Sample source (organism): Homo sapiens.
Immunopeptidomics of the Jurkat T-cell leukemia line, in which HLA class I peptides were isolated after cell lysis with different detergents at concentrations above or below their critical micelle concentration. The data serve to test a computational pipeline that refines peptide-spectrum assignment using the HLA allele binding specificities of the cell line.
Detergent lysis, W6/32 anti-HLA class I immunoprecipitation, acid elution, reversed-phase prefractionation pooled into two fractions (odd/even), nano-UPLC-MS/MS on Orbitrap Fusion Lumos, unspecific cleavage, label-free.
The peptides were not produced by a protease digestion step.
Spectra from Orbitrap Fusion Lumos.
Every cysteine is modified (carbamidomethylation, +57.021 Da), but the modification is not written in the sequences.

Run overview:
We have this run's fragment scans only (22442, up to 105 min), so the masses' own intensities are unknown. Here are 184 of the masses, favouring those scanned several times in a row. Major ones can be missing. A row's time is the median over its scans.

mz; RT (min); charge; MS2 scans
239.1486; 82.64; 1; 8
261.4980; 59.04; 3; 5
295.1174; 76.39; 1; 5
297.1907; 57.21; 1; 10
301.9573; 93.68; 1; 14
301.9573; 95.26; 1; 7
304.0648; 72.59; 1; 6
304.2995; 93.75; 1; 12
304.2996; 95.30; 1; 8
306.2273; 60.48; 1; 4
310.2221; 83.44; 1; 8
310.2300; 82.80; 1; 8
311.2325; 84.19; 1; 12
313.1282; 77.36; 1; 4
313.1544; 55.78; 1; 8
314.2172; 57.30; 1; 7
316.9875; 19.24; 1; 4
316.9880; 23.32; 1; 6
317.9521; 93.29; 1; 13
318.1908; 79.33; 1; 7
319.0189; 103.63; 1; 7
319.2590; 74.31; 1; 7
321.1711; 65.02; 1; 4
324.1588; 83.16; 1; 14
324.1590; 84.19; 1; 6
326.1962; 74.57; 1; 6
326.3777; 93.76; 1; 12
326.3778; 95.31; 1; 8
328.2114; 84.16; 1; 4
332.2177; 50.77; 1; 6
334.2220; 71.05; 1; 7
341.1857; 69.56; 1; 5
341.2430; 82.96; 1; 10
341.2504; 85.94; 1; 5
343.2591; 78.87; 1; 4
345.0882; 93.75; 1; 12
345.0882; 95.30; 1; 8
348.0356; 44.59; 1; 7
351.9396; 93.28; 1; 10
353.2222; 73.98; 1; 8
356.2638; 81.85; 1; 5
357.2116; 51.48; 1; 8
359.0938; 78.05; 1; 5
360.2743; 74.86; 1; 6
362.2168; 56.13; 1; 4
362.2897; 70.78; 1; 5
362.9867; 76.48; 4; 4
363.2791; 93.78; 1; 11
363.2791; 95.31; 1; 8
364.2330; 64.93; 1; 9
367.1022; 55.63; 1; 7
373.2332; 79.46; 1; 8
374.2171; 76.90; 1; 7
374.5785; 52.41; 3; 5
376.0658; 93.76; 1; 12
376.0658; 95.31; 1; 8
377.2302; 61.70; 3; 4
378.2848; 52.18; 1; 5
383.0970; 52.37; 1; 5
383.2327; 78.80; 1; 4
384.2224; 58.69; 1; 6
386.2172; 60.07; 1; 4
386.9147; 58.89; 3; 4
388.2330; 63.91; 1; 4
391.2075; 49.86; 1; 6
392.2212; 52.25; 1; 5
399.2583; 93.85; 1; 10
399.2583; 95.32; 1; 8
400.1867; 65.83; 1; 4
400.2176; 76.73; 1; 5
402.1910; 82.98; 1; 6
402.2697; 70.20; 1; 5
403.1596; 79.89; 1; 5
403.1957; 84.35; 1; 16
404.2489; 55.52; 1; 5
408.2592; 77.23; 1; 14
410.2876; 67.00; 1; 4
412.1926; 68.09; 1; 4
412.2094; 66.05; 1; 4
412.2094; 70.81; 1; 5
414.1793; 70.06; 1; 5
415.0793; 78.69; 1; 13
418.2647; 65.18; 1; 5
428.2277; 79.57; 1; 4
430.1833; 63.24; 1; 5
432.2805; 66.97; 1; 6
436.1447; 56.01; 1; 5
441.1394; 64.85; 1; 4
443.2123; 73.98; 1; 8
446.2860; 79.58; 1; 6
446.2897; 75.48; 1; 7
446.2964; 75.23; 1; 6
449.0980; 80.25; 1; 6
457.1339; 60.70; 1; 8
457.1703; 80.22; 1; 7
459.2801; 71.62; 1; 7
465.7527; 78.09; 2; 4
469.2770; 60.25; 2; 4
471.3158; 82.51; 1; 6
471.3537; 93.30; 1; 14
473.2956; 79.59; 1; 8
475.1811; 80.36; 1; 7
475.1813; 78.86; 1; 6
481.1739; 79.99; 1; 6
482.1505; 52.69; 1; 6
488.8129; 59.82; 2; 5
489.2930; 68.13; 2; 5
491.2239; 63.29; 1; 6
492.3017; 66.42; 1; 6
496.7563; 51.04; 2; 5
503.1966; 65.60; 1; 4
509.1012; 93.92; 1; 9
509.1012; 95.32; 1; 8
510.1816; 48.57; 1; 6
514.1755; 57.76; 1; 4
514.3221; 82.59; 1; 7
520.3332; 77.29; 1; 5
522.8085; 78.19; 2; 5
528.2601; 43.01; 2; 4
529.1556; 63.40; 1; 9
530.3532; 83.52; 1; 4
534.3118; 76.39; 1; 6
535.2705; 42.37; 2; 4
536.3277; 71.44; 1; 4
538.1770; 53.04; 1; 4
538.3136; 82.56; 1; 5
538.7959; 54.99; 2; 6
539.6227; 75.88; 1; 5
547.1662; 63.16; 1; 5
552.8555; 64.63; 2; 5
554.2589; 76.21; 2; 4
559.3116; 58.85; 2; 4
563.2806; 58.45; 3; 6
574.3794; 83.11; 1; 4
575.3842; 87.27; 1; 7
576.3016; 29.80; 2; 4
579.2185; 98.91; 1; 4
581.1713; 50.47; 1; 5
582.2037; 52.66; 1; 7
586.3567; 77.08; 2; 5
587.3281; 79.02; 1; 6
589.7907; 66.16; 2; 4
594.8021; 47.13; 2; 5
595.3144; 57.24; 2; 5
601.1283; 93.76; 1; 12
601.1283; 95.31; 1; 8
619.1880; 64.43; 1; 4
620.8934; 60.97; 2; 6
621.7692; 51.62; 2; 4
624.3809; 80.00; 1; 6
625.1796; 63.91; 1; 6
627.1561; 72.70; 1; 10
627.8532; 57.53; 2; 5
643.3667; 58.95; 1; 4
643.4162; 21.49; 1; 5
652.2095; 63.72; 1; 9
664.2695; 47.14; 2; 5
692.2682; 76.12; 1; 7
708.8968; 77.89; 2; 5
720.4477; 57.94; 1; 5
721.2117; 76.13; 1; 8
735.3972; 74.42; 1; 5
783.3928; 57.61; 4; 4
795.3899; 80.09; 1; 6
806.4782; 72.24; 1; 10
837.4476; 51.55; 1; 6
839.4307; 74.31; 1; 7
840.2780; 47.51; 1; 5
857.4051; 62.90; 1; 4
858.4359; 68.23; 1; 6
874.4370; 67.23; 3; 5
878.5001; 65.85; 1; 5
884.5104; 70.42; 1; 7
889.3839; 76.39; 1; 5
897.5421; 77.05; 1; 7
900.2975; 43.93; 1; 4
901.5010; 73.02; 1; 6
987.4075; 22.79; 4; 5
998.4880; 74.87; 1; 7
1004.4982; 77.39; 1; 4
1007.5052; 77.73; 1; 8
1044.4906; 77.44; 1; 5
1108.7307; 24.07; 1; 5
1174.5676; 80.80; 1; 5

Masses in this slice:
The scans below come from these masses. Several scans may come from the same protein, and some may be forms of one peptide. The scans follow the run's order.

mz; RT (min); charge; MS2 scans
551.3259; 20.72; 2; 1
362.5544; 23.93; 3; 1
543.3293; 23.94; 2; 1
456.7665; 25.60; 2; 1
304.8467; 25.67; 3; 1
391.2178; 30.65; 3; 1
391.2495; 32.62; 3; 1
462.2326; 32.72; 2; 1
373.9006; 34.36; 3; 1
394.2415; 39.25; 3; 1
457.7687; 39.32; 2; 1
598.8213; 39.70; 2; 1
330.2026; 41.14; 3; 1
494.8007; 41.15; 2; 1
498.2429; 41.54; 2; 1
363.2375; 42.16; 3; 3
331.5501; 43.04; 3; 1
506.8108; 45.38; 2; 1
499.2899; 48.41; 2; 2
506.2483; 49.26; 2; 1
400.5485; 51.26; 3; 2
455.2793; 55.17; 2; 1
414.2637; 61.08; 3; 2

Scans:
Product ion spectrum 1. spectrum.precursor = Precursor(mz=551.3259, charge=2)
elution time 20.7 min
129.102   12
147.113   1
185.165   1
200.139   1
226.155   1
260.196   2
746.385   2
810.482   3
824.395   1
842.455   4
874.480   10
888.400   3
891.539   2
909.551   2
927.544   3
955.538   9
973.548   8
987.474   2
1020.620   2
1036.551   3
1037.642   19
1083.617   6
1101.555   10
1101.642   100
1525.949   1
Possible peptides: {"KVKM(+15.99)TTHLK": "99%"}
Annotated peaks:
y1-H2O: 129.102
y1: 147.113
y2: 260.196
y6: 746.385
y7-CH4SO: 810.482
b7: 842.455
y7: 874.480
b8-CH4SO: 891.539
y8-CH4SO: 909.551
a8: 927.544
b8: 955.538
y8: 973.548
parent: 1101.642

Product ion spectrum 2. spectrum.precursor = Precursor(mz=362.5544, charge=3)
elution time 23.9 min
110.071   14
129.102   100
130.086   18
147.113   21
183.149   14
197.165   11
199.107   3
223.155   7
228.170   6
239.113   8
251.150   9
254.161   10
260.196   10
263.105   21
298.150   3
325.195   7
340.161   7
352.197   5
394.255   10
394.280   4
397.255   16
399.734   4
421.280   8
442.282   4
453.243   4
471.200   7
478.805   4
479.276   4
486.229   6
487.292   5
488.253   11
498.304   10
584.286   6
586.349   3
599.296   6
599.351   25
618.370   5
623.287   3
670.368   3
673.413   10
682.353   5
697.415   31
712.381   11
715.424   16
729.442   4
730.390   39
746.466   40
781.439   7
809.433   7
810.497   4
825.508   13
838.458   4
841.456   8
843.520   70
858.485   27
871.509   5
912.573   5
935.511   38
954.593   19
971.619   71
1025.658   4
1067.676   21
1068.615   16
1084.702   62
Relative to scan 1, this peptide measures about 16.00 Da lighter. Shared peaks include scan 1's y1 and y2. Moved by the same mass: scan 1's y6 to 730.390, y7 to 858.485.
Possible peptides: {"KVKMTTHLK": "99%"}
Annotated peaks:
immonium H: 110.071
y1-H2O: 129.102
y1-NH3: 130.086
y1: 147.113
b2: 228.170
y2: 260.196
internal TTH: 340.161
internal THL: 352.197
y3: 397.255
internal TTHL: 453.243
internal MTTH: 471.200
y8++: 479.276
y4: 498.304
y5: 599.351
y6-H2O: 712.381
y6: 730.390
b7-NH3: 809.433
y7-NH3: 841.456
y7: 858.485

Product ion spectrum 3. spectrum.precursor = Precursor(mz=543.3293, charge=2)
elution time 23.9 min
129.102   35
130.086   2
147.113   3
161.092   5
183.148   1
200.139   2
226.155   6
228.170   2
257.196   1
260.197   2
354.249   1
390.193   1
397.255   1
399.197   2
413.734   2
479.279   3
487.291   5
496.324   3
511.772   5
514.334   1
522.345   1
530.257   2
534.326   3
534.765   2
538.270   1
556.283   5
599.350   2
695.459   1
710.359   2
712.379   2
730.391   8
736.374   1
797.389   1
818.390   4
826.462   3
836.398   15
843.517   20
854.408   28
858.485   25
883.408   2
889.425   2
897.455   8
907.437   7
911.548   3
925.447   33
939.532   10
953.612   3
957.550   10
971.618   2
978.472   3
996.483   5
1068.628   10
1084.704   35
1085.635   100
The same neutral mass as scan 2, at another charge and at about the same time. The peaks in common include that scan's b2, y1, y2, y3, y5, y6, y7 and y8++.
Possible peptides: {"KVKMTTHLK": "99%"}
Annotated peaks:
y1-H2O: 129.102
y1-NH3: 130.086
y1: 147.113
b2: 228.170
y2: 260.197
y3: 397.255
b7++: 413.734
y8++: 479.279
parent-H2O++: 534.326
y5: 599.350
y6-H2O: 712.379
y6: 730.391
b7: 826.462
y7: 858.485
y8: 957.550

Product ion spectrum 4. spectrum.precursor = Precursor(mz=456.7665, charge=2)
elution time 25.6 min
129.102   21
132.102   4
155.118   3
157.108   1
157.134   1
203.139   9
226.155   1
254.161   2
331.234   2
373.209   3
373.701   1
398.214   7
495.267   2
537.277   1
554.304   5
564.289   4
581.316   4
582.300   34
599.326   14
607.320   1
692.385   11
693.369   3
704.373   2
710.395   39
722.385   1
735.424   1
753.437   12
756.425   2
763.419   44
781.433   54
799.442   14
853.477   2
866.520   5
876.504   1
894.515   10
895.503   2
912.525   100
Possible peptides: {"RPSGPSKAL": "99%"}
Annotated peaks:
y1: 132.102
y2: 203.139
b2: 254.161
y3: 331.234
b4: 398.214
b5: 495.267
a6: 554.304
b6-H2O: 564.289
b6: 582.300
b7-H2O: 692.385
b7-NH3: 693.369
b7: 710.395
a8: 753.437
y8: 756.425
b8-H2O: 763.419
b8: 781.433
parent: 912.525

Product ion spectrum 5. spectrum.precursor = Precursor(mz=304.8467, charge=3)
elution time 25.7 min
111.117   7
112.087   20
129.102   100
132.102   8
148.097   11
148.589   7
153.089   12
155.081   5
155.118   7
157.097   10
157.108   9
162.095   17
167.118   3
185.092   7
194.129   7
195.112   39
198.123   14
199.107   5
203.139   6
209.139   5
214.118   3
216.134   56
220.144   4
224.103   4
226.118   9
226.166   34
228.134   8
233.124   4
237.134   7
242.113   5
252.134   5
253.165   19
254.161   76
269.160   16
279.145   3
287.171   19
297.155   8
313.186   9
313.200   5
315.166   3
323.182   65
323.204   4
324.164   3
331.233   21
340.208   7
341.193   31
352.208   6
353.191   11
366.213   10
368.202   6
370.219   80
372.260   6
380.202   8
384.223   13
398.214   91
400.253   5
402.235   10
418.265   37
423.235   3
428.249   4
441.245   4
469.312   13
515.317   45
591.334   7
The same neutral mass as scan 4, in a different charge state and at about the same time. Shared peaks include scan 4's b2, b4, y1, y2 and y3.
Possible peptides: {"RPSGPSKAL": "99%"}
Annotated peaks:
immonium R-NH3: 112.087
y1: 132.102
internal GP: 155.081
internal PS-CO: 157.097
b3-H2O++: 162.095
internal PS: 185.092
internal SK-H2O: 198.123
y2: 203.139
internal SK: 216.134
internal PSG-H2O: 224.103
a2: 226.166
b2-NH3: 237.134
internal PSG: 242.113
b2: 254.161
internal SKA-H2O: 269.160
internal SKA: 287.171
internal PSK: 313.186
a3: 313.200
b3-H2O: 323.182
b3-NH3: 324.164
y3: 331.233
b3: 341.193
a4: 370.219
b4-H2O: 380.202
internal PSKA: 384.223
b4: 398.214
y4-H2O: 400.253
y4: 418.265
y5: 515.317

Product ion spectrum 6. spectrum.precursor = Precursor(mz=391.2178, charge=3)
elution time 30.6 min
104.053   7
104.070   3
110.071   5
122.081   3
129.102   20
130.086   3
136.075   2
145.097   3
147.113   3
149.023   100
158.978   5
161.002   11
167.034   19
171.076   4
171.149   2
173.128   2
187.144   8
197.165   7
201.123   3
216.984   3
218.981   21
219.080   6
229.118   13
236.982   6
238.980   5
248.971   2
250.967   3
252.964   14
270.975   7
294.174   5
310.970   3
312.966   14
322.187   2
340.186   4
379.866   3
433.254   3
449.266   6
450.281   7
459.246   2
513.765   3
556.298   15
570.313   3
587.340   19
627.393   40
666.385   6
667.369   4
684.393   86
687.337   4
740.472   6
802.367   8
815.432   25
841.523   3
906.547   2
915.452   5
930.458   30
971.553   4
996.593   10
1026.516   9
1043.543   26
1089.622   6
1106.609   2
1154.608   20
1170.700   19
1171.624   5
Possible peptides: {"KIDMPHRFK": "99%"}
Annotated peaks:
immonium M: 104.053
immonium H: 110.071
y1-H2O: 129.102
y1-NH3: 130.086
y1: 147.113
y4++: 294.174
b3-NH3: 340.186
y3-NH3: 433.254
y3: 450.281
y8-NH3++: 513.765
y4-NH3: 570.313
y4: 587.340
y5-NH3: 667.369
y5: 684.393
y6: 815.432
y7: 930.458
y8-NH3: 1026.516
y8: 1043.543

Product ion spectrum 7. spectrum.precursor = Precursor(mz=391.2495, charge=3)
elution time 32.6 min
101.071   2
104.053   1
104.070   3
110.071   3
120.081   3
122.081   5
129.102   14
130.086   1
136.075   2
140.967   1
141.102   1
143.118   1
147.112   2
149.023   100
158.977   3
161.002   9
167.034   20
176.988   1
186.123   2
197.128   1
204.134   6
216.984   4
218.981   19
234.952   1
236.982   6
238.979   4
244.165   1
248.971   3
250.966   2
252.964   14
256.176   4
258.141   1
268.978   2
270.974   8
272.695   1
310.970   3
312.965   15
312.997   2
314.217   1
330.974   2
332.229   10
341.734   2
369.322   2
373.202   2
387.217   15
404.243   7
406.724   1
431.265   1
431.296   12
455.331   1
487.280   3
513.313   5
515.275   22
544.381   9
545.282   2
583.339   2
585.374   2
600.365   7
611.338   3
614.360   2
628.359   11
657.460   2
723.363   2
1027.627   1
Possible peptides: {"RVMQIIVKGK": "99%"}
Annotated peaks:
immonium Q: 101.071
immonium M: 104.053
b2-NH3++: 120.081
y1-H2O: 129.102
y1-NH3: 130.086
y1: 147.112
y2-H2O: 186.123
y2: 204.134
b2: 256.176
b4++: 258.141
y5++: 272.695
y3-H2O: 314.217
y3: 332.229
b3: 387.217
y4: 431.296
a4: 487.280
b9++: 513.313
b4: 515.275
y5: 544.381
a5: 600.365
b5-NH3: 611.338
b5: 628.359
y6: 657.460

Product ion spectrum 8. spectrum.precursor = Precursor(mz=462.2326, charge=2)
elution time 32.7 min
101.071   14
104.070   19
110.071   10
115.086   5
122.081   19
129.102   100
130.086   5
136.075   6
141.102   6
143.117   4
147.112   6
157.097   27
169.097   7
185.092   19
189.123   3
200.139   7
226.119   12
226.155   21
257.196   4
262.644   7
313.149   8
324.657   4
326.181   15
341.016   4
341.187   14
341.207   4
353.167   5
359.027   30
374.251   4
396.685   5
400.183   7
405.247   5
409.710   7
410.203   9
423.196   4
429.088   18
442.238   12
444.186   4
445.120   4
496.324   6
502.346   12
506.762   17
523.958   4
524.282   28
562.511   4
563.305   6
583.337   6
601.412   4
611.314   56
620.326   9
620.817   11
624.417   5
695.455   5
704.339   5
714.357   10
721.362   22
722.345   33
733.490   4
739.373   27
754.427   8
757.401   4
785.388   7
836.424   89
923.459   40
Possible peptides: {"SPQSPTHGL": "99%"}
Annotated peaks:
immonium Q: 101.071
immonium H: 110.071
a2: 157.097
b2: 185.092
y2: 189.123
internal PQ: 226.119
y5++: 262.644
b3: 313.149
y3: 326.181
b8++: 396.685
b4: 400.183
y8-H2O++: 409.710
y8-NH3++: 410.203
internal SPTH: 423.196
y5: 524.282
y6: 611.314
y7-H2O: 721.362
y7-NH3: 722.345
y7: 739.373
y8: 836.424
parent: 923.459
Looks chimeric with: RLWEEAVKARK (3+), giving y1 147.112, y3 374.251, y4 502.346, y5 601.412, b5 714.357, b6 785.388

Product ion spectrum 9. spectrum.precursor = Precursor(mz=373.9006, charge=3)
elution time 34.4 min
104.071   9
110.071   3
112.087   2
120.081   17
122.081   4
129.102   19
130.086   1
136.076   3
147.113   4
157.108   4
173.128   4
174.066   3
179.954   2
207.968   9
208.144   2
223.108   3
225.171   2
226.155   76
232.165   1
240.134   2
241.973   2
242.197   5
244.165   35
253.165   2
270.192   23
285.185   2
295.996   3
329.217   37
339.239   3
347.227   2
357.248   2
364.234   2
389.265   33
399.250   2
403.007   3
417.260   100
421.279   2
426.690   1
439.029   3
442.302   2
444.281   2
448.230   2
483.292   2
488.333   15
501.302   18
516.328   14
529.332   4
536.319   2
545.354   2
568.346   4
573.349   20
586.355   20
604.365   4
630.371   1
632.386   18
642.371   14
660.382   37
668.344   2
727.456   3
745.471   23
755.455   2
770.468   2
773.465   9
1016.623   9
Possible peptides: {"FLRVEKSLK": "80%"}
Annotated peaks:
immonium R-NH3: 112.087
immonium F: 120.081
y1-H2O: 129.102
y1-NH3: 130.086
y1: 147.113
y3-H2O: 329.217
y3: 347.227
a3: 389.265
b3-H2O: 399.250
b3: 417.260
a4: 488.333
b4: 516.328
y5-H2O: 586.355
y5: 604.365
a6: 745.471
b6-H2O: 755.455
b6: 773.465

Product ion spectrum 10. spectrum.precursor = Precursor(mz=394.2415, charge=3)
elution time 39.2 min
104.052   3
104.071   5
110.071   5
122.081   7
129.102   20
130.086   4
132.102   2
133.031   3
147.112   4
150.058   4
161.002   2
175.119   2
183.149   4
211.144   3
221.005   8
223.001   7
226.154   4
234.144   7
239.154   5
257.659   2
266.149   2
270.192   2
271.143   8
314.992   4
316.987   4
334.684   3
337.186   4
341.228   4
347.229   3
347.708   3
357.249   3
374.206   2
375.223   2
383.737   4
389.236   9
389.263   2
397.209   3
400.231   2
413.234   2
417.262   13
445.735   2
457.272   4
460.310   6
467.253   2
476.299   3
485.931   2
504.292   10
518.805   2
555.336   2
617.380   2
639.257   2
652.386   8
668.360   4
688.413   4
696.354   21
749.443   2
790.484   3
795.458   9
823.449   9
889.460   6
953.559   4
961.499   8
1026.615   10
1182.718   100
Possible peptides: {"KVYAMKLLSK": "90%"}
Annotated peaks:
immonium M: 104.052
y1-H2O: 129.102
y1-NH3: 130.086
y1: 147.112
b2-NH3: 211.144
y2: 234.144
y3: 347.229
b3-NH3: 374.206
y4: 460.310
y7: 790.484
y8: 953.559

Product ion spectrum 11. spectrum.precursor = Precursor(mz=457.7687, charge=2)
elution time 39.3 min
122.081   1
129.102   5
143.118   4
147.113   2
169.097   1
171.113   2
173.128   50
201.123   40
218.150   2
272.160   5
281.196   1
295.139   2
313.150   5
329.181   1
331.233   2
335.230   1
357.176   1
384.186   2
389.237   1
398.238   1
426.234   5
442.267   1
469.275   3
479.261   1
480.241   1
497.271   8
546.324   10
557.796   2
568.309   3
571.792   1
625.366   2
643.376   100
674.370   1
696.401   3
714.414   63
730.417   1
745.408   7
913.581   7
Possible peptides: {"SLAPSQLAK": "99%"}
Annotated peaks:
y1-H2O: 129.102
y1: 147.113
internal AP: 169.097
a2: 173.128
b2: 201.123
y2: 218.150
b3: 272.160
internal PSQ-H2O: 295.139
internal PSQ: 313.150
internal SQL: 329.181
y3: 331.233
internal APSQ: 384.186
internal PSQL: 426.234
y4-NH3: 442.267
internal PSQLA: 497.271
y5: 546.324
y6-H2O: 625.366
y6: 643.376
y7-H2O: 696.401
y7: 714.414

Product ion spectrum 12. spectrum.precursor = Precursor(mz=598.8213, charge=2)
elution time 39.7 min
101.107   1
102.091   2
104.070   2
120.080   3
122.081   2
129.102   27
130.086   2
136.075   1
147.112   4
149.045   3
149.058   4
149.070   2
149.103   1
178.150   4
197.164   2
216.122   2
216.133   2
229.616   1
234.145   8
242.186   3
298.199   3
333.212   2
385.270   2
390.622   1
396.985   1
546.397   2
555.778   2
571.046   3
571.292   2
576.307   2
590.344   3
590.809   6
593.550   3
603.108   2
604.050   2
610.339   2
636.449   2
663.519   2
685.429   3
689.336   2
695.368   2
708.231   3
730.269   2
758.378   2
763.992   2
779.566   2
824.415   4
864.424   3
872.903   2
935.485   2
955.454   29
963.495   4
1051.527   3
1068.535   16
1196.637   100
Possible peptides: {"KLMENTFVSK": "99%"}
Annotated peaks:
a1: 101.107
immonium F: 120.080
y1-H2O: 129.102
y1-NH3: 130.086
y1: 147.112
y2-H2O: 216.133
y2: 234.145
b2: 242.186
y3: 333.212
y6: 695.368
y7: 824.415
b7: 864.424
y8: 955.454
b8: 963.495
y9: 1068.535
parent: 1196.637

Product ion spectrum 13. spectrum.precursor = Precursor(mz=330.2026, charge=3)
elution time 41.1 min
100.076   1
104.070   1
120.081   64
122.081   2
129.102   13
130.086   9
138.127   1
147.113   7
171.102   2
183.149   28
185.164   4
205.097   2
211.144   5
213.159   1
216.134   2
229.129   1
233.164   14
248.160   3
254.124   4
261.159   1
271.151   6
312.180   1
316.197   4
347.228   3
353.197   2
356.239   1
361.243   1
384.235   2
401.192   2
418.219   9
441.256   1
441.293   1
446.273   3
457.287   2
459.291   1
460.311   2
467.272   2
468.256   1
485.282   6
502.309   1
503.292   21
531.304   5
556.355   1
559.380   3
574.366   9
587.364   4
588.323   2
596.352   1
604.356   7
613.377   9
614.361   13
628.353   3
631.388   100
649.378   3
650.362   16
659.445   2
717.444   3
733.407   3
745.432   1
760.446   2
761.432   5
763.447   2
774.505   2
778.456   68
Possible peptides: {"PLFGGRLTK": "99%"}
Annotated peaks:
immonium F: 120.081
y1-H2O: 129.102
y1-NH3: 130.086
y1: 147.113
a2: 183.149
internal FG: 205.097
b2: 211.144
internal LF-CO: 233.164
y2: 248.160
internal LF: 261.159
internal GGR: 271.151
y6++: 316.197
y3: 361.243
internal GGRL: 384.235
internal FGGR: 418.219
y8++: 446.273
y5-H2O: 556.355
y5: 574.366
y6-H2O: 613.377
y6-NH3: 614.361
b6: 628.353
y6: 631.388
y7-H2O: 760.446
y7-NH3: 761.432
y7: 778.456

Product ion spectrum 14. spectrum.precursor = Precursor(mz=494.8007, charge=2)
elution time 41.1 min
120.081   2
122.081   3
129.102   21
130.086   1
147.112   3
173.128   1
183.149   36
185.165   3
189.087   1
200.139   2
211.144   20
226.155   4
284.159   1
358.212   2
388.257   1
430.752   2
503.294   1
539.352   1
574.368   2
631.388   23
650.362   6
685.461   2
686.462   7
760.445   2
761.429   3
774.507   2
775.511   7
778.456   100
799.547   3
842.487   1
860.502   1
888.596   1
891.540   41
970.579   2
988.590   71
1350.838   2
Same neutral mass as scan 13, at another charge and at about the same time. The peaks in common include scan 13's b2, y1, y5, y6 and y7.
Possible peptides: {"PLFGGRLTK": "99%"}
Annotated peaks:
immonium F: 120.081
y1-H2O: 129.102
y1-NH3: 130.086
y1: 147.112
a2: 183.149
b2: 211.144
b3: 358.212
y5: 574.368
y6: 631.388
y7-H2O: 760.445
y7-NH3: 761.429
y7: 778.456
b8: 842.487
y8: 891.540
parent: 988.590

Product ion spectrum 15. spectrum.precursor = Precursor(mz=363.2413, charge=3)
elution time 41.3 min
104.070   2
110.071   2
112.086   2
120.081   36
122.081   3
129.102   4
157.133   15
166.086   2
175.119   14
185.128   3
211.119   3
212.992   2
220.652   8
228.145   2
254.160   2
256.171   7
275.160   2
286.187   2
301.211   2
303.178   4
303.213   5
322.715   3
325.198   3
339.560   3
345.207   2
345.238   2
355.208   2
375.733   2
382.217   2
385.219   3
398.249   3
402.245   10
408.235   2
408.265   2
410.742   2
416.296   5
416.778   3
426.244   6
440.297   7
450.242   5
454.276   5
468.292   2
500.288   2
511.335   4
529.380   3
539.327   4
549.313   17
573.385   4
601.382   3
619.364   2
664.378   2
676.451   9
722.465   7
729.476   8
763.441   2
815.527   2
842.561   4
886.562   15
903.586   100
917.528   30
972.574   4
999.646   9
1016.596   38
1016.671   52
Possible peptides: {"ALARFLLKR": "99%"}
Annotated peaks:
immonium R-NH3: 112.086
immonium F: 120.081
a2: 157.133
y1: 175.119
b2: 185.128
internal AR: 228.145
y2-NH3: 286.187
y2: 303.213
y8+++: 339.560
y6-NH3++: 408.265
y3: 416.296
y6++: 416.778
y4: 529.380
y5: 676.451
y6-NH3: 815.527
y7-NH3: 886.562
y7: 903.586
y8-NH3: 999.646
y8: 1016.671
Looks chimeric with: APRTIFQRV (3+), giving b3 325.198, y3 402.245, b4 426.244, b5 539.327, y4 549.313, y6 763.441, y8 1016.596

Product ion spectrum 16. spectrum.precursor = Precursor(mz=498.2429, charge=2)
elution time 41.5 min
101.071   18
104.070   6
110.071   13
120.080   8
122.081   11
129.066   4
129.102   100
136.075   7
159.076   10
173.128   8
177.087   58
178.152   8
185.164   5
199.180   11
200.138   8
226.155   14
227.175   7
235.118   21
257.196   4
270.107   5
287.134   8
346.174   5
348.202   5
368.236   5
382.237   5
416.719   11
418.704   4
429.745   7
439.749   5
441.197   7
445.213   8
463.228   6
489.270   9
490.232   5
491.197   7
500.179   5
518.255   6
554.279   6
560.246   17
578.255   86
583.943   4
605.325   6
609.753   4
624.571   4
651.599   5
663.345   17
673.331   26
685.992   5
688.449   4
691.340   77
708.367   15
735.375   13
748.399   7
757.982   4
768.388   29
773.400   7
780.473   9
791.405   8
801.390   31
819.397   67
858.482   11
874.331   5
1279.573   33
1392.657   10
Possible peptides: {"HPIDDLQSA": "99%"}
Annotated peaks:
immonium Q: 101.071
immonium H: 110.071
y2-H2O: 159.076
y2: 177.087
b2: 235.118
y3-H2O: 287.134
b6++: 346.174
b3: 348.202
internal PIDD: 441.197
b4: 463.228
internal PIDDL: 554.279
b5-H2O: 560.246
b5: 578.255
a6: 663.345
b6-H2O: 673.331
b6: 691.340
a7: 791.405
b7-H2O: 801.390
b7: 819.397

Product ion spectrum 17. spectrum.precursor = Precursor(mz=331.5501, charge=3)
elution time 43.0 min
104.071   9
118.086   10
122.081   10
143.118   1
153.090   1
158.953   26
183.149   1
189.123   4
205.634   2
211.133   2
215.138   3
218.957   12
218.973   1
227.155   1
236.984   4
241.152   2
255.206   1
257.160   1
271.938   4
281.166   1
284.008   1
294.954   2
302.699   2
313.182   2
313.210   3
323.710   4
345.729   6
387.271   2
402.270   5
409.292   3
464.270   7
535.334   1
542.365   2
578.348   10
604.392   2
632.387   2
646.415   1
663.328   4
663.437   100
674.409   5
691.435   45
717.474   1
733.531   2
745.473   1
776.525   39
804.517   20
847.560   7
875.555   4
Possible peptides: {"RPRAPIIAV": "99%"}
Annotated peaks:
y1: 118.086
y2: 189.123
b3++: 205.634
b4++: 241.152
b5-NH3++: 281.166
b4-NH3: 464.270
internal PRAPI: 535.334
b5: 578.348
a6: 663.437
b6-NH3: 674.409
b6: 691.435
a7: 776.525
b7: 804.517
a8: 847.560
b8: 875.555

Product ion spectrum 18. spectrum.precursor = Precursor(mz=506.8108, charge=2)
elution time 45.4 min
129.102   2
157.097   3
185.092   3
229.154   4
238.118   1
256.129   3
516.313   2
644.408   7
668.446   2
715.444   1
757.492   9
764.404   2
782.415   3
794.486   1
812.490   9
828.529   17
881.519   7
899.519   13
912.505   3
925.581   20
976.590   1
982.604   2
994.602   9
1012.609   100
Possible peptides: {"SPALKRLDL": "99%"}
Annotated peaks:
a2: 157.097
b2: 185.092
b3-H2O: 238.118
b3: 256.129
y4: 516.313
y5: 644.408
y6: 757.492
y7: 828.529
b8: 881.519
y8: 925.581
parent: 1012.609

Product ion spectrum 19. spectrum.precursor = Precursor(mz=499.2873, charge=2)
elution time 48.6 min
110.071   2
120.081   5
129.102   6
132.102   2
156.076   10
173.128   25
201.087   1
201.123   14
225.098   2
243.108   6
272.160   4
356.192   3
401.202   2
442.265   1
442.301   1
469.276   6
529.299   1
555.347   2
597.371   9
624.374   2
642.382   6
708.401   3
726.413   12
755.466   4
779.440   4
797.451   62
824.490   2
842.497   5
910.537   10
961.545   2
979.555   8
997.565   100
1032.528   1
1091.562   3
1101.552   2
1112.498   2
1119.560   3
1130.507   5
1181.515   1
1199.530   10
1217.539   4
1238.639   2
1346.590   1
Possible peptides: {"SLAEKLLSH": "99%"}
Annotated peaks:
immonium H: 110.071
y1: 156.076
a2: 173.128
internal AE: 201.087
b2: 201.123
y2-H2O: 225.098
y2: 243.108
b3: 272.160
y3: 356.192
b4: 401.202
internal LAEK: 442.265
internal KLLS: 442.301
y4: 469.276
b5: 529.299
y5: 597.371
b6-H2O: 624.374
b6: 642.382
y6-H2O: 708.401
y6: 726.413
b7: 755.466
y7-H2O: 779.440
y7: 797.451
b8-H2O: 824.490
b8: 842.497
y8: 910.537
parent: 997.565

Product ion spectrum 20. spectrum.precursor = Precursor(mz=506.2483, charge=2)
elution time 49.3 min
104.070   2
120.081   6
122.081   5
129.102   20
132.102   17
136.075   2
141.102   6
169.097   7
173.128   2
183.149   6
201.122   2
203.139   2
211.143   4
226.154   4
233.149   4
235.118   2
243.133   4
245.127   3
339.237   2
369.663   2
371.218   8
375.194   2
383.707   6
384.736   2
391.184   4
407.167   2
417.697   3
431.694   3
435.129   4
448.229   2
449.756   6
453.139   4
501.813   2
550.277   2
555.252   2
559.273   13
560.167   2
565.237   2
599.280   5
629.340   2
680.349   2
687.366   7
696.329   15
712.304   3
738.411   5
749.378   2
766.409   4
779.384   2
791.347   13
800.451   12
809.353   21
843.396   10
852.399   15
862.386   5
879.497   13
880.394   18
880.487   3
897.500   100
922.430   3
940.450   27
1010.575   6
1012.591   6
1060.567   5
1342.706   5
Possible peptides: {"APFPHGDSAL": "99%"}
Annotated peaks:
immonium F: 120.081
y1: 132.102
a2: 141.102
b2: 169.097
y2: 203.139
internal PHGD: 407.167
b9-H2O++: 431.694
b5: 550.277
internal PHGDSA: 565.237
y6: 599.280
y7: 696.329
b8-H2O: 791.347
b8: 809.353
y8: 843.396
a9: 852.399
b9-H2O: 862.386
b9: 880.394
y9: 940.450

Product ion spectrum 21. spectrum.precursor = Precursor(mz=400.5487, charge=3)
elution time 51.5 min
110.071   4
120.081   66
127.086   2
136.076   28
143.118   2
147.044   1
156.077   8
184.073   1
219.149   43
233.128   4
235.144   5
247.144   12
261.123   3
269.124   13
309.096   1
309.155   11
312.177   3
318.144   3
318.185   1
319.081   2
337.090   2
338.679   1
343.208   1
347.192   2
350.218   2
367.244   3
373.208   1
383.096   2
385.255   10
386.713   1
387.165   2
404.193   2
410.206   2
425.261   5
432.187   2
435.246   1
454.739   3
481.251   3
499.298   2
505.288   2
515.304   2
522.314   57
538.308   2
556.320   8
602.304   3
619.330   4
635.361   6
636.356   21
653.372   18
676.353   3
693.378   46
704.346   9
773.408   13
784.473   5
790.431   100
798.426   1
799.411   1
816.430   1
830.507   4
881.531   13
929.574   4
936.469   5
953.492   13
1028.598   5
Possible peptides: {"FVYPGNPLRH": "99%"}
Annotated peaks:
immonium H: 110.071
immonium F: 120.081
immonium Y: 136.076
y1: 156.077
a2: 219.149
internal YP-CO: 233.128
b2: 247.144
internal YP: 261.123
internal PGN: 269.124
y2: 312.177
internal YPG: 318.144
y6-NH3++: 338.679
y6++: 347.192
internal PLR: 367.244
b3: 410.206
y3: 425.261
internal YPGN: 432.187
y4-NH3: 505.288
y4: 522.314
y5-NH3: 619.330
internal PGNPLR: 635.361
y5: 636.356
y6-NH3: 676.353
y6: 693.378
y7-NH3: 773.408
y7: 790.431
y8-NH3: 936.469
y8: 953.492

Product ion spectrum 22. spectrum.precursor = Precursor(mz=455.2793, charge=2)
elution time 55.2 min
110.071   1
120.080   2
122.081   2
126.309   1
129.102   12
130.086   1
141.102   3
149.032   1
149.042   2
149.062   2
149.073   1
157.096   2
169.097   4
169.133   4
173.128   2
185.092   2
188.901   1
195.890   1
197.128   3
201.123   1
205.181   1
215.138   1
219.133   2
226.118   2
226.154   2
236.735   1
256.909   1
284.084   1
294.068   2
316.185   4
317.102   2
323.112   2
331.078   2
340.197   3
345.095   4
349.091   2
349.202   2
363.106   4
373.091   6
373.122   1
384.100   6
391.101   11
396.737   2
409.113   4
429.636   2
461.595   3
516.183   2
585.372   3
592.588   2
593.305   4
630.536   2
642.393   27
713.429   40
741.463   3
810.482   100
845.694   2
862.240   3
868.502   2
Possible peptides: {"VPAGLPRSL": "99%"}
Annotated peaks:
internal PA-CO: 141.102
internal PA: 169.097
a2: 169.133
b2: 197.128
y2-H2O: 201.123
y2: 219.133
internal PAG: 226.118
y8-H2O++: 396.737
y5: 585.372
y6: 642.393
y7: 713.429
y8: 810.482

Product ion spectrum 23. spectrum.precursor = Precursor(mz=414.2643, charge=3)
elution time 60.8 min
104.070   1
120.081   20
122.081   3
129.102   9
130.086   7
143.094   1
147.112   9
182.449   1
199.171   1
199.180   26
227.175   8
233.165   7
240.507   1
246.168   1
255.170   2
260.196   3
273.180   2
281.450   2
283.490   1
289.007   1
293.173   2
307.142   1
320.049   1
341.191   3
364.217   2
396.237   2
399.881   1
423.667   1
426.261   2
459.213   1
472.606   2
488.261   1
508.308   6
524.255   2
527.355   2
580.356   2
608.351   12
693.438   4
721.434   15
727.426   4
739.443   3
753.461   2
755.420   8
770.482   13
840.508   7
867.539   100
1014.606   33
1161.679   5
Possible peptides: {"LLFPSRPGLLK": "99%"}
Annotated peaks:
immonium F: 120.081
y1-H2O: 129.102
y1-NH3: 130.086
y1: 147.112
a2: 199.180
b2: 227.175
y2: 260.196
internal PSR: 341.191
internal FPSR: 488.261
y5: 527.355
internal PSRPGL: 608.351
y7-NH3: 753.461
y7: 770.482
y8: 867.539
y9: 1014.606

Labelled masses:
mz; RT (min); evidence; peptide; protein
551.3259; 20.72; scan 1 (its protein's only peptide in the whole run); KVKM(+15.99)TTHLK; SUMO1 (rests on one peptide)
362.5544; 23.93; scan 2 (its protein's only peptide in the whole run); KVKMTTHLK; SUMO1 (rests on one peptide)
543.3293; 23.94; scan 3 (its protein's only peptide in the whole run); KVKMTTHLK; SUMO1 (rests on one peptide)
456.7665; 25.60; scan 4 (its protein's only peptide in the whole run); RPSGPSKAL; ARCN1 (rests on one peptide)
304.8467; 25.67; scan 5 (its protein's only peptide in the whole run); RPSGPSKAL; ARCN1 (rests on one peptide)
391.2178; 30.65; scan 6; KIDMPHRFK; PRKCQ
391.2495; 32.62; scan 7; RVMQIIVKGK; PRKCQ
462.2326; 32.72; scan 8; SPQSPTHGL; FUZ
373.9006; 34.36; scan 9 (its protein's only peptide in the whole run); FLRVEKSLK (uncertain); GTF2IRD2B, if the peptide is right (rests on one peptide)
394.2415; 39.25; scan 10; KVYAMKLLSK; ROCK1 (or a close relative)
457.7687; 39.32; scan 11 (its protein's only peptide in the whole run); SLAPSQLAK; RAD54L (rests on one peptide)
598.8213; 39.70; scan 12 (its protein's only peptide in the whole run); KLMENTFVSK; DNA2 (rests on one peptide)
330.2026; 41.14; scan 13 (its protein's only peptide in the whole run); PLFGGRLTK; ABCD3 (rests on one peptide)
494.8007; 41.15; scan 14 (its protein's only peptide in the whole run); PLFGGRLTK; ABCD3 (rests on one peptide)
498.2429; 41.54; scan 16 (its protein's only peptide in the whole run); HPIDDLQSA; TRIM59 (rests on one peptide)
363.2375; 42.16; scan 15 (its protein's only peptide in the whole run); ALARFLLKR; PIK3CG (rests on one peptide)
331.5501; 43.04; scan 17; RPRAPIIAV; PKM
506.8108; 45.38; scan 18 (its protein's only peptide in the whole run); SPALKRLDL; COG1 (rests on one peptide)
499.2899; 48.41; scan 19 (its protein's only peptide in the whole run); SLAEKLLSH; ANKRD19P (or a close relative) (rests on one peptide)
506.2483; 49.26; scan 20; APFPHGDSAL; RANBP9
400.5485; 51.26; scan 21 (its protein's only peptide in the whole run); FVYPGNPLRH; FAM120B (rests on one peptide)
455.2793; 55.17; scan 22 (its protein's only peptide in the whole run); VPAGLPRSL; PODN (rests on one peptide)
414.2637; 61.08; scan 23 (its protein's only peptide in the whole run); LLFPSRPGLLK; WDR6 (rests on one peptide)

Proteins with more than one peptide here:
- Scans 6 and 7: 2 peptides of Protein kinase C theta type (PRKCQ, Q04759). These scans cover residues 68-77 and 227-235 of its 706 residues.